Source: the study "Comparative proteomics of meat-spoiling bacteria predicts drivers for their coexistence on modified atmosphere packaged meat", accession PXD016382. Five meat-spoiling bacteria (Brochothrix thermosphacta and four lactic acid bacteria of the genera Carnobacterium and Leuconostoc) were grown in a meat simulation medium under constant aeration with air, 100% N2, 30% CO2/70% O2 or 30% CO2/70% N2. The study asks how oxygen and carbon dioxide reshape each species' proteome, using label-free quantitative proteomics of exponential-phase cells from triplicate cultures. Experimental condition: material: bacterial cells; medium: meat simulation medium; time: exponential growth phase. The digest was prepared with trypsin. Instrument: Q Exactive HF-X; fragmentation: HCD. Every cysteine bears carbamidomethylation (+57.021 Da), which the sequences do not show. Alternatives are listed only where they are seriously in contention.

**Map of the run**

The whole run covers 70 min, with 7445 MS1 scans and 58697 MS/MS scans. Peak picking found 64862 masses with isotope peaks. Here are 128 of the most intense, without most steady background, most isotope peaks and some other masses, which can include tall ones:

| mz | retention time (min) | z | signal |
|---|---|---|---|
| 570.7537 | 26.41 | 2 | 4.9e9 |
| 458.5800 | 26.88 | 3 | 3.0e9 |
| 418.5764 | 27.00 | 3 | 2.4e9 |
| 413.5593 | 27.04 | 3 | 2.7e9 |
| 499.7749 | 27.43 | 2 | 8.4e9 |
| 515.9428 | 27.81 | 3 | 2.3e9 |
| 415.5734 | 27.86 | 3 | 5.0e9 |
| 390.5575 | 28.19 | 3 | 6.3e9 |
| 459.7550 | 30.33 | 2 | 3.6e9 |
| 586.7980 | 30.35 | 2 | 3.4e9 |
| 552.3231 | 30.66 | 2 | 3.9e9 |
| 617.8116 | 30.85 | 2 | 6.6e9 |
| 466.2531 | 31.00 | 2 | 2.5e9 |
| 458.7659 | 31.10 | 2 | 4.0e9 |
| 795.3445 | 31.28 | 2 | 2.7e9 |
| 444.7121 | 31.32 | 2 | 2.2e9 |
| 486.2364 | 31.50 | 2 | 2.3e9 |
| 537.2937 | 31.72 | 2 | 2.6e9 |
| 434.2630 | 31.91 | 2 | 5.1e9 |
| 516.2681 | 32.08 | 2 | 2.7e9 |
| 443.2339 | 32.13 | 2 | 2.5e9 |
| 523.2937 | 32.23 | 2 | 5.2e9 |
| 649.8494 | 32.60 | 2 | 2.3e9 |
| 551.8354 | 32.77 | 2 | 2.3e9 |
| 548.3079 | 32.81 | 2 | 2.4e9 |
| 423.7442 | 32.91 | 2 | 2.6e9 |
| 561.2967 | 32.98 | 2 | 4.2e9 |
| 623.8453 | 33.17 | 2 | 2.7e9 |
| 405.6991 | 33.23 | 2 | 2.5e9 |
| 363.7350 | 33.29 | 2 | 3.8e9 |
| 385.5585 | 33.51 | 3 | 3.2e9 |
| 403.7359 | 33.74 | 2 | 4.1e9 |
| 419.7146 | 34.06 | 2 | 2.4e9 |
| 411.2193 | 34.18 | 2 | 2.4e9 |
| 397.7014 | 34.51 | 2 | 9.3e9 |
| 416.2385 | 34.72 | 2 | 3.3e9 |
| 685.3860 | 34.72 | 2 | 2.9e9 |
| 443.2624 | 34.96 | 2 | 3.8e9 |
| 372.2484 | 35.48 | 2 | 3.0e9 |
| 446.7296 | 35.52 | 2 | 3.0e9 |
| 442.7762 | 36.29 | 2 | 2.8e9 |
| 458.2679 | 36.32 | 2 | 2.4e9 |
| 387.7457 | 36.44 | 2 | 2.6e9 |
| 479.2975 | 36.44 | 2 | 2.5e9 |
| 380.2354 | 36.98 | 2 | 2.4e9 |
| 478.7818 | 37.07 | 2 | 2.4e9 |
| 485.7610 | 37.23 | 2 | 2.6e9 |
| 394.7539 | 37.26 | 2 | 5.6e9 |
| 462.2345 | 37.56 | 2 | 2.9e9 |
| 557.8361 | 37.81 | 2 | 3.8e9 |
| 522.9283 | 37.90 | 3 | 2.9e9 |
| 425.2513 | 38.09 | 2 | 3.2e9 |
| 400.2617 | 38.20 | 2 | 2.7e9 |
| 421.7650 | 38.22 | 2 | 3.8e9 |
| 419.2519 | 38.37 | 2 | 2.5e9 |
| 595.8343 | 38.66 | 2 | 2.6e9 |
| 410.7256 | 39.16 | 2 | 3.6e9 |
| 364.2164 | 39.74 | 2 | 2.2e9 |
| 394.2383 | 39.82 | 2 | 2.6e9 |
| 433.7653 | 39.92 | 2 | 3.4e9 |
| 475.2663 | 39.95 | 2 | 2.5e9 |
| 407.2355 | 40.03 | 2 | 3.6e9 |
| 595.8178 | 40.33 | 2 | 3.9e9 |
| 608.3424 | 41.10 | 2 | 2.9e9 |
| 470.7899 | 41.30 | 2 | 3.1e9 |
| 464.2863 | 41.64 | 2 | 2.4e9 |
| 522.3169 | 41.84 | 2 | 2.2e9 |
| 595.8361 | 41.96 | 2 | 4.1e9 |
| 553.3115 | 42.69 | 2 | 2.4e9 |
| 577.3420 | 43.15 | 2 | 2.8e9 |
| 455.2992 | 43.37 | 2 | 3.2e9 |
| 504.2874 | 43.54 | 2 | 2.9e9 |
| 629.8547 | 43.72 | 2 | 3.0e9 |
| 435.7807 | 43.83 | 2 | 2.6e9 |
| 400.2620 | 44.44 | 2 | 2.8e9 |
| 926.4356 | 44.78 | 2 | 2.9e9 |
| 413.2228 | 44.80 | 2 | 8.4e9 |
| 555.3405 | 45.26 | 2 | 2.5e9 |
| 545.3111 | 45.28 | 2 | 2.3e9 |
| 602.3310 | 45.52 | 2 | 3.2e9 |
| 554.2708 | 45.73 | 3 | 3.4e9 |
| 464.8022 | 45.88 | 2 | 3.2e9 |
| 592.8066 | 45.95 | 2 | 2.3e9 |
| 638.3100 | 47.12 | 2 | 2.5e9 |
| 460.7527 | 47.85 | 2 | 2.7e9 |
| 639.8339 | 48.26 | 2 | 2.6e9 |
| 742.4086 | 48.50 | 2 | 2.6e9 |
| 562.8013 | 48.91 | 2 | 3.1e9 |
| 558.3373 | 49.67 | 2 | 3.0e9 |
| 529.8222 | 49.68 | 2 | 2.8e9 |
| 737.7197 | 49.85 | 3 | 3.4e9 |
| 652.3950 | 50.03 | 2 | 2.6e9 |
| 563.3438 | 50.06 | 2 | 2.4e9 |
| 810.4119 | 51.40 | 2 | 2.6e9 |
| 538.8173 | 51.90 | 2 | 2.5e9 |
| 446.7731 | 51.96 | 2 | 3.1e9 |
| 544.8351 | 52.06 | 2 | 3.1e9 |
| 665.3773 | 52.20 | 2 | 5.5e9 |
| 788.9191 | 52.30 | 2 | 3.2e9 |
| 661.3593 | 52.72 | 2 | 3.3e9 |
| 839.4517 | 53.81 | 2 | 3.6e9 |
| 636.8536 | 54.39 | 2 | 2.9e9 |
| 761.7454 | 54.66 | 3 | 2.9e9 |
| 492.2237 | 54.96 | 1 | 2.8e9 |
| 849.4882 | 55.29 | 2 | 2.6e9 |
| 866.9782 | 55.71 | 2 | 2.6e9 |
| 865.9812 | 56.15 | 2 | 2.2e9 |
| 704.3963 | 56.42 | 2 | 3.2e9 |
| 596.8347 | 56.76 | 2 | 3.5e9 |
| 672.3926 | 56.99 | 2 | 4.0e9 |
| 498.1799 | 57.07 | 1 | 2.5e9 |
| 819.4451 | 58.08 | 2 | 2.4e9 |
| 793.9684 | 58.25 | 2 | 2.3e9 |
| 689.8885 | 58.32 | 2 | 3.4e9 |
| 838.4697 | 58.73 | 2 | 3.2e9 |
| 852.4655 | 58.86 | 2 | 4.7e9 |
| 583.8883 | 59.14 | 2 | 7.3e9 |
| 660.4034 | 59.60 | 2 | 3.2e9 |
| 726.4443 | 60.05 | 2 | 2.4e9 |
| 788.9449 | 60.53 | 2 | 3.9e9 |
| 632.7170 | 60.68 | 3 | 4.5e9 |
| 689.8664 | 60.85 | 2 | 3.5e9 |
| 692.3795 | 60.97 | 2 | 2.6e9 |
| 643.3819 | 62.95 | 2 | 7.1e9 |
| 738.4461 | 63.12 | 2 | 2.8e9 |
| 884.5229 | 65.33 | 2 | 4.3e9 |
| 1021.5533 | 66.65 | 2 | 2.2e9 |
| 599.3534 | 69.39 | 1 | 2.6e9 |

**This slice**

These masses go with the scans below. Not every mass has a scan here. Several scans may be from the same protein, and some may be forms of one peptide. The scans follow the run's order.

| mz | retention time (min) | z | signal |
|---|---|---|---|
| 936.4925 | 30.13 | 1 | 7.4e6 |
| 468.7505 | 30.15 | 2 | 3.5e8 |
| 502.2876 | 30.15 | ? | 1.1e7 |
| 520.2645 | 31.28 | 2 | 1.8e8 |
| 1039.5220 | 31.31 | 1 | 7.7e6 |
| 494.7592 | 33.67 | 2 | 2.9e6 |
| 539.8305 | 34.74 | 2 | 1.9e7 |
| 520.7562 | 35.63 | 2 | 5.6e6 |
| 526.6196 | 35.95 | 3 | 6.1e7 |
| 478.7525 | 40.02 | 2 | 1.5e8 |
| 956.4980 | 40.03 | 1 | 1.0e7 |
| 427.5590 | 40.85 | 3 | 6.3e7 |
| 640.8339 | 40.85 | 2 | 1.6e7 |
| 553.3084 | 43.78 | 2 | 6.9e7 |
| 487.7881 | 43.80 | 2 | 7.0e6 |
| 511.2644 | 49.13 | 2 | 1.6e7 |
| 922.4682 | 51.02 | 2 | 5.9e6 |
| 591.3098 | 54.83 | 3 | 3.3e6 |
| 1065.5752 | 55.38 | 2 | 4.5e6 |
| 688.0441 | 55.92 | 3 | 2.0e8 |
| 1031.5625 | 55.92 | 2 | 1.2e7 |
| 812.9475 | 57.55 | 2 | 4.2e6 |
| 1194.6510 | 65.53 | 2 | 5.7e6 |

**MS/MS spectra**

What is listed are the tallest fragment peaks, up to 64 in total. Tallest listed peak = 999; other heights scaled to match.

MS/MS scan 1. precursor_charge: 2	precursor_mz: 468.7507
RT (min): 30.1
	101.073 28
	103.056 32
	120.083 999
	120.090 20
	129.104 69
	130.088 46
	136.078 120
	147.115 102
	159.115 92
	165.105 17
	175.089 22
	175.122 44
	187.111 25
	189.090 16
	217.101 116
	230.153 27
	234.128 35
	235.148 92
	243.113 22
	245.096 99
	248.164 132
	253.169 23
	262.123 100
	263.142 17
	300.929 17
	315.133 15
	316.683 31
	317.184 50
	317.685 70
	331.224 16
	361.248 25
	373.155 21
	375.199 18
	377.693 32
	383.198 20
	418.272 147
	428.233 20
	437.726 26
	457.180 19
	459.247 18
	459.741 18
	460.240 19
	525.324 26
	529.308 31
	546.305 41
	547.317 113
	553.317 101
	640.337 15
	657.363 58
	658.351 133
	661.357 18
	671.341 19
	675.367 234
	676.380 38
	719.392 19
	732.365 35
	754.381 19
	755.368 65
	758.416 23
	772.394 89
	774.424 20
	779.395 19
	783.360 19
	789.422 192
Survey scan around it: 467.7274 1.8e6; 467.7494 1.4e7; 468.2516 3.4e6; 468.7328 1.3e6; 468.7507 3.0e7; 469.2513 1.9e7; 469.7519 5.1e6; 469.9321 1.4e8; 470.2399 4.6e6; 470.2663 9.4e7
Peptide call: FNQEGLTK - 99%
Source protein: DUF1129 domain-containing protein (BTBSAS_60091, A0A1D2JYV6)
Annotation: y1 = 147.115, y2 = 248.164, y3 = 361.248, y4 = 418.272, y5 = 547.317, y7 = 789.422, b2 = 262.123, y1-H2O = 129.104, y1-NH3 = 130.088, y2-H2O = 230.153, y5-H2O = 529.308, y6-H2O = 657.363, y6-NH3 = 658.351, y7-NH3 = 772.394, b2-NH3 = 245.096, b3-NH3 = 373.155, a2 = 234.128, precursor-H2O++ = 459.741, precursor-NH3++ = 460.240, int(NQ) = 243.113, int(QEG) = 315.133, immonium Q = 101.073, immonium F = 120.083

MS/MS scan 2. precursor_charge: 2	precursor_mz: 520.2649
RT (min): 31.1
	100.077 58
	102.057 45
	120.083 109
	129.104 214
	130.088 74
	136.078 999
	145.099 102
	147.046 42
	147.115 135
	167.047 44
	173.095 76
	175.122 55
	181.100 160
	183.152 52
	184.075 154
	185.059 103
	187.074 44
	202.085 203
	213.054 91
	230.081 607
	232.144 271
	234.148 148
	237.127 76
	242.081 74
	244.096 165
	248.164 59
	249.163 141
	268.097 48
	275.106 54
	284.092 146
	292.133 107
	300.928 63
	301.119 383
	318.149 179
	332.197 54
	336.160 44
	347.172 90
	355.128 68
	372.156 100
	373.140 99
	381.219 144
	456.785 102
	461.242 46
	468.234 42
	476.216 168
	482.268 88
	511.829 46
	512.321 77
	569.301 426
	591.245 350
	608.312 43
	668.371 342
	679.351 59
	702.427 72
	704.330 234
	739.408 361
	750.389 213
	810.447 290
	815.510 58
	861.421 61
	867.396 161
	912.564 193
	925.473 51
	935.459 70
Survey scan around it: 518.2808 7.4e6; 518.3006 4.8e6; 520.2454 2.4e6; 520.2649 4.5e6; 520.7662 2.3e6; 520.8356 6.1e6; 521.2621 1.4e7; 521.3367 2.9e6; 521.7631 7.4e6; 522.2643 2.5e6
Peptide call: NDAAVSTFSK - 99%
Source protein: Ribonuclease J (rnjB, A0A1D2KR52)
Annotation: y1 = 147.115, y2 = 234.148, y3 = 381.219, y4 = 482.268, y5 = 569.301, y6 = 668.371, y7 = 739.408, y8 = 810.447, y9 = 925.473, b2 = 230.081, b3 = 301.119, b4 = 372.156, y1-H2O = 129.104, y1-NH3 = 130.088, b2-NH3 = 213.054, b3-NH3 = 284.092, b4-NH3 = 355.128, a2 = 202.085, int(STF-H2O) = 318.149, int(STF) = 336.160, immonium F = 120.083
Probably co-isolated: YQAAFENAK, 2+, precursor 521.26. Ions: b2 = 292.133, y3 = 332.197, y4 = 461.242, y5 = 608.312, y6 = 679.351, y7 = 750.389

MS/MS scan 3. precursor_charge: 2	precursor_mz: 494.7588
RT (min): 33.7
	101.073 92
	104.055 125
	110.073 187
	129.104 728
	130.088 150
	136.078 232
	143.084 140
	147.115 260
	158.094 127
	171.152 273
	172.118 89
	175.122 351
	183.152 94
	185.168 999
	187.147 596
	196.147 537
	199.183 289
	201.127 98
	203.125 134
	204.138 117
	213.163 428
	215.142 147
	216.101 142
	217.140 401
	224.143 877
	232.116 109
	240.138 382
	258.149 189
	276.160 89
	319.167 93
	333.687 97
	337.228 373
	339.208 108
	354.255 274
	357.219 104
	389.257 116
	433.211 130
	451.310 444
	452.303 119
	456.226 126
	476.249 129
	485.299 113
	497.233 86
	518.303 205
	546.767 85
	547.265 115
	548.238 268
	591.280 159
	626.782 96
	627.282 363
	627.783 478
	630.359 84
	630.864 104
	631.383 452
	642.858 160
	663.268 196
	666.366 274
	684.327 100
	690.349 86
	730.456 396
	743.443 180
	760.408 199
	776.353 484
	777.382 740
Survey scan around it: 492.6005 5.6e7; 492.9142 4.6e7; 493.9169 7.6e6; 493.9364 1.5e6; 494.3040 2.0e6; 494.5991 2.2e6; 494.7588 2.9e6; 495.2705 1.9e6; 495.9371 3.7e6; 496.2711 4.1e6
Peptide call: LVIDN(+0.98)EER - 99%
Source protein: Ribonuclease J (rnjB, A0A1D2KR52)
Annotation: y1 = 175.122, y3 = 433.211, y4 = 548.238, y5 = 663.268, y6 = 776.353, b2 = 213.163, y1-NH3 = 158.094, a2 = 185.168

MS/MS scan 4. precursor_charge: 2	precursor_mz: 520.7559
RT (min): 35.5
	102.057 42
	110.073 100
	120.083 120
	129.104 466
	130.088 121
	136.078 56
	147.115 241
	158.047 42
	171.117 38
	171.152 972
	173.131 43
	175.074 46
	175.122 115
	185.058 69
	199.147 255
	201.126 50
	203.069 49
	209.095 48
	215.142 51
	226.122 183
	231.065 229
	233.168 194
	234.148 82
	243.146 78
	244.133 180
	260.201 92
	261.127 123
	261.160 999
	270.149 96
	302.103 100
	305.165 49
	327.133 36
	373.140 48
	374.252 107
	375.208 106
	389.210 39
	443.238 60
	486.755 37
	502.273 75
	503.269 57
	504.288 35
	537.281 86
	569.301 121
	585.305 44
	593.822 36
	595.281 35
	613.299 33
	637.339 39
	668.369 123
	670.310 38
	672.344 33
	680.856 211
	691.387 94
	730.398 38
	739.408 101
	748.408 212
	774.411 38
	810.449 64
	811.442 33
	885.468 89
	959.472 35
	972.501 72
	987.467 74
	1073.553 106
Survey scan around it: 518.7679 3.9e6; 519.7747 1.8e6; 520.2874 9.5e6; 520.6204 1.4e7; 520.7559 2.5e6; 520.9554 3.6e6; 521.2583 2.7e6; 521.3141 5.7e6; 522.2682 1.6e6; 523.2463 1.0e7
Against scan 2, the neutral mass is about 0.98 Da heavier. The peaks in common include that scan's y1, y2, y5, y6, y7 and y8. Shifted by that mass: scan 2's b2 to 231.065, b3 to 302.103, b4 to 373.140.
Peptide call: N(+0.98)DAAVSTFSK - 98%
Source protein: Ribonuclease J (rnjB, A0A1D2KR52)
Annotation: y1 = 147.115, y2 = 234.148, y5 = 569.301, y6 = 668.369, y7 = 739.408, y8 = 810.449, b2 = 231.065, b3 = 302.103, b4 = 373.140, y1-H2O = 129.104, y1-NH3 = 130.088, a2 = 203.069, immonium F = 120.083

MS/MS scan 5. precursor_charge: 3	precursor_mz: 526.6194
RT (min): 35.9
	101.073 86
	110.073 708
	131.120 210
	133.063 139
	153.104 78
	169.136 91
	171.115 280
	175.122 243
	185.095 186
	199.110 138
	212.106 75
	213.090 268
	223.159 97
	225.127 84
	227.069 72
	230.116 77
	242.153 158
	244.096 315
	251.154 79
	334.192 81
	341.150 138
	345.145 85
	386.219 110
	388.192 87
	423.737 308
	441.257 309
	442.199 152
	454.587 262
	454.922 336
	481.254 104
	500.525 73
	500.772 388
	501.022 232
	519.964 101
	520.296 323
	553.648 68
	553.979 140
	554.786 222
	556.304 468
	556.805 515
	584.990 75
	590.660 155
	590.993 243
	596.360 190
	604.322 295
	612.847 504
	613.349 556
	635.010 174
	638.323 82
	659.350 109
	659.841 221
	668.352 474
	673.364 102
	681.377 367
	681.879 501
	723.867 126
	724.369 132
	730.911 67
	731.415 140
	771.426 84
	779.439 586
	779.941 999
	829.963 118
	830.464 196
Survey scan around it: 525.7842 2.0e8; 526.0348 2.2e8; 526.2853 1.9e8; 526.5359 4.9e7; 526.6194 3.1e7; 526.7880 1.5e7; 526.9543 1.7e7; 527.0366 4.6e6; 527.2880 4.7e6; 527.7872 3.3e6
Peptide call: LQQVFDAASATNRR isolated at M+1 - 90%
Source protein: Ribonuclease J (rnjB, A0A1D2KR52)
Annotation: y1 = 175.122, y8++ = 423.737, y9++ = 481.254, y10++ = 554.786, y11++ = 604.322, y12++ = 668.352, b2 = 242.153, y12-H2O++ = 659.350, y12-NH3++ = 659.841, y13-NH3++ = 723.867, b2-NH3 = 225.127, immonium Q = 101.073, y13-NH3++ isotope = 724.369

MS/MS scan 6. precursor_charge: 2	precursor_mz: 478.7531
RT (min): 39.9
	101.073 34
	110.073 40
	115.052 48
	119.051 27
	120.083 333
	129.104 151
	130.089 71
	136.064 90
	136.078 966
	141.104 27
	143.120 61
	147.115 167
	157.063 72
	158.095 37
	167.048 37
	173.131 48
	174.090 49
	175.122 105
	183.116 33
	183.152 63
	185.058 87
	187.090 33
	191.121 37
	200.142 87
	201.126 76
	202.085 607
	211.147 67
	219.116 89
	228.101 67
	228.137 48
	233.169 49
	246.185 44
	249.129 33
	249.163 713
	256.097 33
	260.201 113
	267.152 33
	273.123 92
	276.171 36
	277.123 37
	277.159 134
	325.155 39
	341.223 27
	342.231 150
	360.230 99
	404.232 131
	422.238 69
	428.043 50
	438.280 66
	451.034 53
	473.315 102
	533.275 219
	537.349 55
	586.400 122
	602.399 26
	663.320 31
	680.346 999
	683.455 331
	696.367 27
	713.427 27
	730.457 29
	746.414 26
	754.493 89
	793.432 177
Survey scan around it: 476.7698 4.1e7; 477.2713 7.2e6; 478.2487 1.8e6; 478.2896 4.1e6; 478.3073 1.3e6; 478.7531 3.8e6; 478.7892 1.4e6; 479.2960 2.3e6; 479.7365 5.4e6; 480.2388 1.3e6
Peptide call: YLFEQTR - 99%
Source protein: Ribonuclease J (rnjB, A0A1D2KR52)
Annotation: y1 = 175.122, y2 = 276.171, y3 = 404.232, y4 = 533.275, y5 = 680.346, y6 = 793.432, b2 = 277.159, y1-NH3 = 158.095, b5-H2O = 663.320, a2 = 249.163, int(FE-CO) = 249.129, int(FE) = 277.123, immonium Q = 101.073, immonium F = 120.083, immonium Y = 136.078
Probably co-isolated: SNAPLLNVK, 2+, precursor 478.29. Ions: y1 = 147.115, b2 = 202.085, y2 = 246.185, b3 = 273.123, y3 = 360.230, y4 = 473.315, y5 = 586.400, y6 = 683.455, y7 = 754.493

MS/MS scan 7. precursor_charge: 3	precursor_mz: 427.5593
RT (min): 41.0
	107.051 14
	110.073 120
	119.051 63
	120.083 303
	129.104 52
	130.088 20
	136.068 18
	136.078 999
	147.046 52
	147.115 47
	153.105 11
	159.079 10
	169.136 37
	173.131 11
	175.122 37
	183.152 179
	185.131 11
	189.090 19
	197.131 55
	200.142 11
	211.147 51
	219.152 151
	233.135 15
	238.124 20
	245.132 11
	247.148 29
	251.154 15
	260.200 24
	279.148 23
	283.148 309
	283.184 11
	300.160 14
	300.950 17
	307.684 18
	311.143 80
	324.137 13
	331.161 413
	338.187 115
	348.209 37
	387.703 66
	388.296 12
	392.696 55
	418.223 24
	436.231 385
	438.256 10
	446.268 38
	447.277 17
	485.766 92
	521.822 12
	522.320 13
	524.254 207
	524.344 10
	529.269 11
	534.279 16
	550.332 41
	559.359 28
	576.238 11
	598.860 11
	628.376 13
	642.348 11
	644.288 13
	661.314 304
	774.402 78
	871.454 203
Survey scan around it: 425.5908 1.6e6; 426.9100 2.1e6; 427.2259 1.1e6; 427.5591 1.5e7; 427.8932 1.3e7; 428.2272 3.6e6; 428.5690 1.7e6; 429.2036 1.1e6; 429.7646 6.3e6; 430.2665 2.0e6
Peptide call: YFVPIHGEYR - 99%
Source protein: Ribonuclease J (rnjB, A0A1D2KR52)
Annotation: y1 = 175.122, y2 = 338.187, y4 = 524.254, y5 = 661.314, y5++ = 331.161, y6 = 774.402, y6++ = 387.703, y7 = 871.454, y7++ = 436.231, y8++ = 485.766, b2 = 311.143, y5-NH3 = 644.288, a2 = 283.148, int(VP-CO) = 169.136, int(PI-CO) = 183.152, int(VP) = 197.131, int(PI) = 211.147, int(FV-CO) = 219.152, int(FV) = 247.148, int(IH) = 251.154, int(HGE) = 324.137, int(PIH) = 348.209, int(VPIH) = 447.277, int(PIHGE) = 534.279, immonium H = 110.073, immonium F = 120.083, immonium Y = 136.078

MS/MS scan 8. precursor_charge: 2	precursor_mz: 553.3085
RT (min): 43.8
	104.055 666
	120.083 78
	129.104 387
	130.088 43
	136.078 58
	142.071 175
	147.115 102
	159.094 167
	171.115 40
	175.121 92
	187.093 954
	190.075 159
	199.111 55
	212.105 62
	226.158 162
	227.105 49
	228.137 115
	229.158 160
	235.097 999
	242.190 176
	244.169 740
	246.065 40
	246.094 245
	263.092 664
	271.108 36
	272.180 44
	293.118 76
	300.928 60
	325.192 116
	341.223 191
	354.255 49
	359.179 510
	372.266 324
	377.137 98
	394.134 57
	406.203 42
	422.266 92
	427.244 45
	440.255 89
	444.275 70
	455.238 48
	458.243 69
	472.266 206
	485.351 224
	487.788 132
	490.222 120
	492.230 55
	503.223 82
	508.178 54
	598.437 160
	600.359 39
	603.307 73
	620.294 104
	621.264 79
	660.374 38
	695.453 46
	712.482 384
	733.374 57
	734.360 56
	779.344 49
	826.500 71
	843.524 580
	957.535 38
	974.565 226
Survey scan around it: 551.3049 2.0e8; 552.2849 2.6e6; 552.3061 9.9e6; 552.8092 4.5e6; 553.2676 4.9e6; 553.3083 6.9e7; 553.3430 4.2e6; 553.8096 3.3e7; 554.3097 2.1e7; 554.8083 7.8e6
Peptide call: MMMNLLKPK - 99%
Source protein: Ribonuclease J (rnjB, A0A1D2KR52)
Annotation: y1 = 147.115, y2 = 244.169, y3 = 372.266, y4 = 485.351, y5 = 598.437, y6 = 712.482, y7 = 843.524, y7++ = 422.266, y8 = 974.565, y8++ = 487.788, b2 = 263.092, b3 = 394.134, b4 = 508.178, b5 = 621.264, y1-H2O = 129.104, y1-NH3 = 130.088, y2-H2O = 226.158, y3-H2O = 354.255, y6-NH3 = 695.453, y7-NH3 = 826.500, y8-NH3 = 957.535, a2 = 235.097, int(NL) = 228.137, int(LK) = 242.190, int(MN) = 246.094, int(NLL) = 341.223, int(MNL) = 359.179, int(MMN) = 377.137, int(MNLL) = 472.266, int(MMNL) = 490.222, immonium M = 104.055

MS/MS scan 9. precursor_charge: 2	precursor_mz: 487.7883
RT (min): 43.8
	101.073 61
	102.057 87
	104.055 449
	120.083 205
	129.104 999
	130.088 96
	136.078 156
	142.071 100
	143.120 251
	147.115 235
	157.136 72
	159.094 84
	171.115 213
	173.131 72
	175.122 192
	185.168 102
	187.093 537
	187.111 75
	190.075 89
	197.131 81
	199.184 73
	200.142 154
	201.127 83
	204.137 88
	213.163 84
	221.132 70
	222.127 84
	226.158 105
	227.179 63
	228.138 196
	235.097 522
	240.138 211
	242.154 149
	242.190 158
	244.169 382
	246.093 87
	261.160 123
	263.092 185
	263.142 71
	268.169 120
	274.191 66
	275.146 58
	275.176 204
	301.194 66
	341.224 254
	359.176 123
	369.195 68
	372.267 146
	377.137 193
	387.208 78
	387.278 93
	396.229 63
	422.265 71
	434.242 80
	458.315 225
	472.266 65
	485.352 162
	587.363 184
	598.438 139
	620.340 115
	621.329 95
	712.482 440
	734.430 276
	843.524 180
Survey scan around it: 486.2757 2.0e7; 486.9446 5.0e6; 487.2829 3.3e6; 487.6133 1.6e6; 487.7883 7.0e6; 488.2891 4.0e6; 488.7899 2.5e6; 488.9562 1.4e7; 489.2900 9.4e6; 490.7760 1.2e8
Against scan 8, this peptide measures about 131.04 Da lighter. The two peak together, so the shorter may have broken off the longer in the ion source. Shared peaks include scan 8's y1, y2, y3, y4, y5, y6, y7 and y7++. Shifted by that mass: that scan's b4 to 377.137 (b3 here).
Peptide call: MMNLLKPK - 99%
Source protein: Ribonuclease J (rnjB, A0A1D2KR52)
Annotation: y1 = 147.115, y2 = 244.169, y3 = 372.267, y4 = 485.352, y5 = 598.438, y6 = 712.482, y7 = 843.524, y7++ = 422.265, b2 = 263.092, b3 = 377.137, y1-H2O = 129.104, y1-NH3 = 130.088, y2-H2O = 226.158, a2 = 235.097, int(NLL) = 341.224, int(MNLL) = 472.266, immonium M = 104.055

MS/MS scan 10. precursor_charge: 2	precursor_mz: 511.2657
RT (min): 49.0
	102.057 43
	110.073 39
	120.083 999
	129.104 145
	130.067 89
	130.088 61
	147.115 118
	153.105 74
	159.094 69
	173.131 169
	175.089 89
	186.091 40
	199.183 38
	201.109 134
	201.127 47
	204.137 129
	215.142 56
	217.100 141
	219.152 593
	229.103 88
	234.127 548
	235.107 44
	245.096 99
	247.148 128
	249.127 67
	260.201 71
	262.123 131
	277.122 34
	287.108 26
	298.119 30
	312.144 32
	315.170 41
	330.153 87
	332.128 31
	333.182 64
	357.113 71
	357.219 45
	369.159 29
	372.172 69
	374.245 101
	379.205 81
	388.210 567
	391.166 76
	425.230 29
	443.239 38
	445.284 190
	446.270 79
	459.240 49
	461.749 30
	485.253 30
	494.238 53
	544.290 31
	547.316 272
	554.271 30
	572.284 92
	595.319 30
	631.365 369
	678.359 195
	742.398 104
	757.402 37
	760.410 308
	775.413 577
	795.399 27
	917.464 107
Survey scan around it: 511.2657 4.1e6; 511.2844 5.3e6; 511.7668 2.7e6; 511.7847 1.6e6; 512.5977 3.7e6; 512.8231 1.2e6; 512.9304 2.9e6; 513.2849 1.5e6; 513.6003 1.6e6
Peptide call: NFEWANLK - 99%
Source protein: Ribonuclease J (rnjB, A0A1D2KR52)
Annotation: y1 = 147.115, y2 = 260.201, y3 = 374.245, y4 = 445.284, y5 = 631.365, y6 = 760.410, b2 = 262.123, b3 = 391.166, y1-H2O = 129.104, y1-NH3 = 130.088, y3-NH3 = 357.219, y6-H2O = 742.398, b2-NH3 = 245.096, a2 = 234.127, int(WAN) = 372.172, immonium E = 102.057, immonium F = 120.083, immonium W = 159.094
Probably co-isolated: VFPMTLEGK, 2+, precursor 511.28. Ions: y2 = 204.137, b2 = 247.148, y3 = 333.182, y4 = 446.270, y5 = 547.316, y6 = 678.359, y7 = 775.413

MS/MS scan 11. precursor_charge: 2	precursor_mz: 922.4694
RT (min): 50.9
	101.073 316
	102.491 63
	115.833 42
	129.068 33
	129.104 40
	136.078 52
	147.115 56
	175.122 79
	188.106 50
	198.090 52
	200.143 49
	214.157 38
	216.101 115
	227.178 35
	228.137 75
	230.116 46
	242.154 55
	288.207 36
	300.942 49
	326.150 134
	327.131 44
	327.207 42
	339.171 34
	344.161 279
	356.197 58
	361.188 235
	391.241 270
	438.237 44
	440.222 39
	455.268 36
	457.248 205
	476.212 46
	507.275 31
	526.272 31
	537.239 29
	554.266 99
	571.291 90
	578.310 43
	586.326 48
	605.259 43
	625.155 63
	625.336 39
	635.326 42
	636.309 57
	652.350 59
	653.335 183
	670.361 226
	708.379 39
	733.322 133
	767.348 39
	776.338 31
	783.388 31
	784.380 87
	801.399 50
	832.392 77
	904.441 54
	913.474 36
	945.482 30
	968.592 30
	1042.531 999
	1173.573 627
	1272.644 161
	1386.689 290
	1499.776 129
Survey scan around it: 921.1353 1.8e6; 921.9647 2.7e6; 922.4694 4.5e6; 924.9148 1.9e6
Peptide call: not identified

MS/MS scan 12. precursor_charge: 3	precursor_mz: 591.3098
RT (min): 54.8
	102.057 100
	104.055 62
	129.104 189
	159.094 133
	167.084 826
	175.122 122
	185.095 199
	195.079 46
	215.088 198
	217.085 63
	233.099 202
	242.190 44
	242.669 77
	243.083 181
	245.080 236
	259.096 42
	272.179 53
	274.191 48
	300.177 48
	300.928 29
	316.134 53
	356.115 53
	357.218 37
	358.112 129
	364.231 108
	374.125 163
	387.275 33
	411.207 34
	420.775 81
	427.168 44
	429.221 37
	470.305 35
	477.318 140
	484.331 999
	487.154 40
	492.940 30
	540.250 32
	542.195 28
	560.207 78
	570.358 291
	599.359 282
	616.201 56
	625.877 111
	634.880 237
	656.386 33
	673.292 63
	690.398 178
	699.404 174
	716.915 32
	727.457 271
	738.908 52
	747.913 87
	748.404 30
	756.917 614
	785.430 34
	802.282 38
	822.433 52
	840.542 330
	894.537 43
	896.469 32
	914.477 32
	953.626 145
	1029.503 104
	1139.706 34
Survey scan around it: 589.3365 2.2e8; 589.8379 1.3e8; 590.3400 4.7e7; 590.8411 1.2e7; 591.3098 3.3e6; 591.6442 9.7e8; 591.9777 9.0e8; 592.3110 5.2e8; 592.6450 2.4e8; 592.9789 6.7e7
Peptide call: ETDDIWEKRDPLVR - 60%
Source protein: Pyruvate dehydrogenase E1 component subunit alpha (pdhA, A0AAW9K911, Carnobacterium maltaromaticum), if the peptide is right
Annotation: y1 = 175.122, y2 = 274.191, y3 = 387.275, y4 = 484.331, y4++ = 242.669, y5 = 599.359, y10++ = 656.386, a1 = 102.057, int(IWE-H2O) = 411.207, int(IWE) = 429.221, immonium W = 159.094

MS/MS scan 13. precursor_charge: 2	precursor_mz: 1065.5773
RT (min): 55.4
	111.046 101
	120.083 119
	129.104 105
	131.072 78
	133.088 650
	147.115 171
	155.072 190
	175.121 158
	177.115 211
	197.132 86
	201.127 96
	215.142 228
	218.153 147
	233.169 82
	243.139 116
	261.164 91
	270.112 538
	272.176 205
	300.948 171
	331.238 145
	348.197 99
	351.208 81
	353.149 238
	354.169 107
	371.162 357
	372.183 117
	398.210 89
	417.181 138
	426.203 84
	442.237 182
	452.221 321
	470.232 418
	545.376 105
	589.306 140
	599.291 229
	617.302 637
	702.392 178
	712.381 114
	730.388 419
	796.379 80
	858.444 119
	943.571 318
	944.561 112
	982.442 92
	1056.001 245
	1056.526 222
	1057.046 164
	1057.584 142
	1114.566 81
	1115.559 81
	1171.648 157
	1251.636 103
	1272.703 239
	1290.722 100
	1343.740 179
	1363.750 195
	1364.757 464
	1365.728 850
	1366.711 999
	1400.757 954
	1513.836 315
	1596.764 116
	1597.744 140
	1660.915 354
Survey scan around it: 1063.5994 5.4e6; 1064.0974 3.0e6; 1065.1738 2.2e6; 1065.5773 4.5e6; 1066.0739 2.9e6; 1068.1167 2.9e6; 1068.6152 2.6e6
Peptide call: PGDTVFIGATNNPATETLLAK - 99%
Source protein: Ribonuclease J (rnjB, A0A1D2KR52)
Annotation: y1 = 147.115, y2 = 218.153, y3 = 331.238, y5 = 545.376, y11 = 1171.648, y12 = 1272.703, y13 = 1343.740, y14 = 1400.757, y15 = 1513.836, y16 = 1660.915, b3 = 270.112, b4 = 371.162, b5 = 470.232, b6 = 617.302, b7 = 730.388, b9 = 858.444, y1-H2O = 129.104, y2-NH3 = 201.127, b4-H2O = 353.149, b5-H2O = 452.221, b6-H2O = 599.291, b7-H2O = 712.381, a5 = 442.237, a6 = 589.306, a7 = 702.392, int(TL-H2O) = 197.132, int(TL) = 215.142, int(FI-CO) = 233.169, int(FI) = 261.164, int(TVF) = 348.197, immonium F = 120.083

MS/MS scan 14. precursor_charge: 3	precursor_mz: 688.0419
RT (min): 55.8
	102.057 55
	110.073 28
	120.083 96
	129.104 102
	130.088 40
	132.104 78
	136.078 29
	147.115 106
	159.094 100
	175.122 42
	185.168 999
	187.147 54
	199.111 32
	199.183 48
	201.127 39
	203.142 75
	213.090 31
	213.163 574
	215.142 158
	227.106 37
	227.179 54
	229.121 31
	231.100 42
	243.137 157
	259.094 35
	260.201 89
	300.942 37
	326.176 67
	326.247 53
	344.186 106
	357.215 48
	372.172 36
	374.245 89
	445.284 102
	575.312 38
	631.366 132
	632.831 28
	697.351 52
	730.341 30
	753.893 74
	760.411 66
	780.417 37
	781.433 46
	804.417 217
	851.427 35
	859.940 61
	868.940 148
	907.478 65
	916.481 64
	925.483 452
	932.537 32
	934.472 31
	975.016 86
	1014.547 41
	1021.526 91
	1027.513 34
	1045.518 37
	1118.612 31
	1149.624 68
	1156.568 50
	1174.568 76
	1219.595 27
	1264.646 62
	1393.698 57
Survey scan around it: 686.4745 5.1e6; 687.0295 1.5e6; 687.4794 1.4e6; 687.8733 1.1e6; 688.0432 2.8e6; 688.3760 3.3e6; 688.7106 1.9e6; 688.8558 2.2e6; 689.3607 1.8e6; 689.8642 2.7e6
Compared with scan 10, the neutral mass is about 1040.59 Da heavier. Recurring here: scan 10's y1, y2, y3, y4, y5 and y6.
Peptide call: IVLETLEDKNFEWANLK - 99%
Source protein: Ribonuclease J (rnjB, A0A1D2KR52)
Annotation: y1 = 147.115, y2 = 260.201, y3 = 374.245, y4 = 445.284, y5 = 631.366, y6 = 760.411, y7 = 907.478, y8 = 1021.526, y9 = 1149.624, y9++ = 575.312, y10 = 1264.646, y10++ = 632.831, y11 = 1393.698, y11++ = 697.351, y12++ = 753.893, y13++ = 804.417, y14++ = 868.940, y15++ = 925.483, y16++ = 975.016, b2 = 213.163, b3 = 326.247, y1-H2O = 129.104, y1-NH3 = 130.088, y3-NH3 = 357.215, y14-H2O++ = 859.940, y15-H2O++ = 916.481, a2 = 185.168, int(TL-CO) = 187.147, int(ET-H2O) = 213.090, int(TL) = 215.142, int(ET) = 231.100, int(LE) = 243.137, int(LET-H2O) = 326.176, int(LET) = 344.186, int(WAN) = 372.172, immonium E = 102.057, immonium F = 120.083, immonium W = 159.094

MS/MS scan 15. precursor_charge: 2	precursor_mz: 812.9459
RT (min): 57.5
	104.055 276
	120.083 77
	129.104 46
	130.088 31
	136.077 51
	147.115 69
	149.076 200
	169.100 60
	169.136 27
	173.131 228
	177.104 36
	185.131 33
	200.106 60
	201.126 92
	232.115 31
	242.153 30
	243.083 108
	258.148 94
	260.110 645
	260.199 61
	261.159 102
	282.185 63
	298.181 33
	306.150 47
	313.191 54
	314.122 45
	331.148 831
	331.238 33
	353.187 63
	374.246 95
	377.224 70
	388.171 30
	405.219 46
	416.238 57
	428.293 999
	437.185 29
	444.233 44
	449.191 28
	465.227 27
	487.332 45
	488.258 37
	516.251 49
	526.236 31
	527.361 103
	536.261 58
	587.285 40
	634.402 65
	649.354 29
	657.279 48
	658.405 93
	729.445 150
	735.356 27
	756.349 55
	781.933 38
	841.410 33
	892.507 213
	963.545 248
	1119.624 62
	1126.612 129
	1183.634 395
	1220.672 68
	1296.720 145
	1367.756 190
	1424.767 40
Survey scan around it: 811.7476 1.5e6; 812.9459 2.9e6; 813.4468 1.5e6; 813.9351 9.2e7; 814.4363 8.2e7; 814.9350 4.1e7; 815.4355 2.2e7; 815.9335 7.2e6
Peptide call: SIGFTN(+0.98)EQIFIINK - 75% or SIGFTNEQ(+0.98)IFIINK - 20%
Source protein: Ribonuclease J (rnjB, A0A1D2KR52)
Annotation for the leading candidate: y1 = 147.115, y2 = 261.159, y3 = 374.246, y4 = 487.332, y5 = 634.402, y9 = 1119.624, y10 = 1220.672, y12 = 1424.767, b2 = 201.126, b3 = 258.148, b4 = 405.219, y1-H2O = 129.104, y1-NH3 = 130.088, b5-H2O = 488.258, a2 = 173.131, a4 = 377.224, immonium F = 120.083

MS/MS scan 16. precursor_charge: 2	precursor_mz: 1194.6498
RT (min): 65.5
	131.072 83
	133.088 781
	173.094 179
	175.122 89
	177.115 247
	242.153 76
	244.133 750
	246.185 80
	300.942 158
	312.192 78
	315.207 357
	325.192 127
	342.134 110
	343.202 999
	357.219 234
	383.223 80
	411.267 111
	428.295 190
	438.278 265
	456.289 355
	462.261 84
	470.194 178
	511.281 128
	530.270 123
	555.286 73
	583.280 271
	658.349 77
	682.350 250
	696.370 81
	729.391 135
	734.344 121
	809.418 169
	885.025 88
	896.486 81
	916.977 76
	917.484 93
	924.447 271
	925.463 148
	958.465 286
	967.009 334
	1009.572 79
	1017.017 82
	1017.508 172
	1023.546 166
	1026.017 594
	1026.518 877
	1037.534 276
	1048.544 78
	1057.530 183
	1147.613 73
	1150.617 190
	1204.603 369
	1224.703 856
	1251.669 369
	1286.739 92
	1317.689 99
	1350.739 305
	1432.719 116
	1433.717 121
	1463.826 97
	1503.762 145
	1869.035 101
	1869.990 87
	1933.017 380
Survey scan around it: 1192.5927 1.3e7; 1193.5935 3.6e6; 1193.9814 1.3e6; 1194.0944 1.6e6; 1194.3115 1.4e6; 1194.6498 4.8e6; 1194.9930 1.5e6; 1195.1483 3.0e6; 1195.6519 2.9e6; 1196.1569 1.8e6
Peptide call: TAAVLPEDQIVTLIDTM(+15.99)VTDVK - 99%
Source protein: DUF1129 domain-containing protein (BTBSAS_60091, A0A1D2JYV6)
Annotation: y2 = 246.185, y4 = 462.261, y7 = 809.418, y8 = 924.447, y9 = 1037.534, y10 = 1150.617, y11 = 1251.669, y12 = 1350.739, y13 = 1463.826, y17 = 1933.017, y17++ = 967.009, y18++ = 1023.546, b2 = 173.094, b3 = 244.133, b4 = 343.202, b5 = 456.289, y12-CH4SO = 1286.739, b4-H2O = 325.192, b5-H2O = 438.278, a4 = 315.207, a5 = 428.295, int(QI) = 242.153, int(PED) = 342.134, int(PEDQ) = 470.194, int(PEDQI) = 583.280, int(PEDQIV) = 682.350

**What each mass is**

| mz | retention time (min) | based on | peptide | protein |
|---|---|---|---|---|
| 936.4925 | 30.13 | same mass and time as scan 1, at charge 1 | FNQEGLTK | DUF1129 domain-containing protein (A0A1D2JYV6) |
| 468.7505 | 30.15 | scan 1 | FNQEGLTK | DUF1129 domain-containing protein (A0A1D2JYV6) |
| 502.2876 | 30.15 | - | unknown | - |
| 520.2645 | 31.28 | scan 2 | NDAAVSTFSK | rnjB |
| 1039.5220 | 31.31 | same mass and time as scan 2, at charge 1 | NDAAVSTFSK | rnjB |
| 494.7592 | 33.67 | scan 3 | LVIDN(+0.98)EER | rnjB |
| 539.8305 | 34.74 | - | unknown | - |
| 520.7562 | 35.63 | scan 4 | N(+0.98)DAAVSTFSK | rnjB |
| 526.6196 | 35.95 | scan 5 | LQQVFDAASATNRR isolated at M+1 | rnjB |
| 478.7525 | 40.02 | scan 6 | YLFEQTR | rnjB |
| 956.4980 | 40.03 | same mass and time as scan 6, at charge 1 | YLFEQTR | rnjB |
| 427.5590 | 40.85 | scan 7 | YFVPIHGEYR | rnjB |
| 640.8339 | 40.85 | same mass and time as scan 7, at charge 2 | YFVPIHGEYR | rnjB |
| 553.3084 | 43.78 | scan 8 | MMMNLLKPK | rnjB |
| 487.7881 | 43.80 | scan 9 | MMNLLKPK | rnjB |
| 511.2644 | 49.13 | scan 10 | NFEWANLK | rnjB |
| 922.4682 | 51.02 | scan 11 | unknown | - |
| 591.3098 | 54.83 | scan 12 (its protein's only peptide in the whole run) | ETDDIWEKRDPLVR (uncertain) | pdhA, if the peptide is right (rests on one peptide) |
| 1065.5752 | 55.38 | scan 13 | PGDTVFIGATNNPATETLLAK | rnjB |
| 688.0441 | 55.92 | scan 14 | IVLETLEDKNFEWANLK | rnjB |
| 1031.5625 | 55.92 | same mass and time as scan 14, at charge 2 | IVLETLEDKNFEWANLK | rnjB |
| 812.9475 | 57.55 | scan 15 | SIGFTN(+0.98)EQIFIINK (site uncertain) | rnjB |
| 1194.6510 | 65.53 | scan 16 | TAAVLPEDQIVTLIDTM(+15.99)VTDVK | DUF1129 domain-containing protein (A0A1D2JYV6) |

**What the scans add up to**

- Scans 1 and 16: 2 peptides of DUF1129 domain-containing protein (BTBSAS_60091, A0A1D2JYV6). These scans cover residues 7-14 and 29-50 of its 221 residues.
- Scans 2, 3, 4, 5, 6, 7, 8, 9, 10, 13, 14 and 15: 11 peptides of Ribonuclease J (rnjB, A0A1D2KR52). These scans cover residues 240-253, 274-281, 326-346, 354-363, 378-396, 407-420, 513-529 and 539-545 of its 558 residues.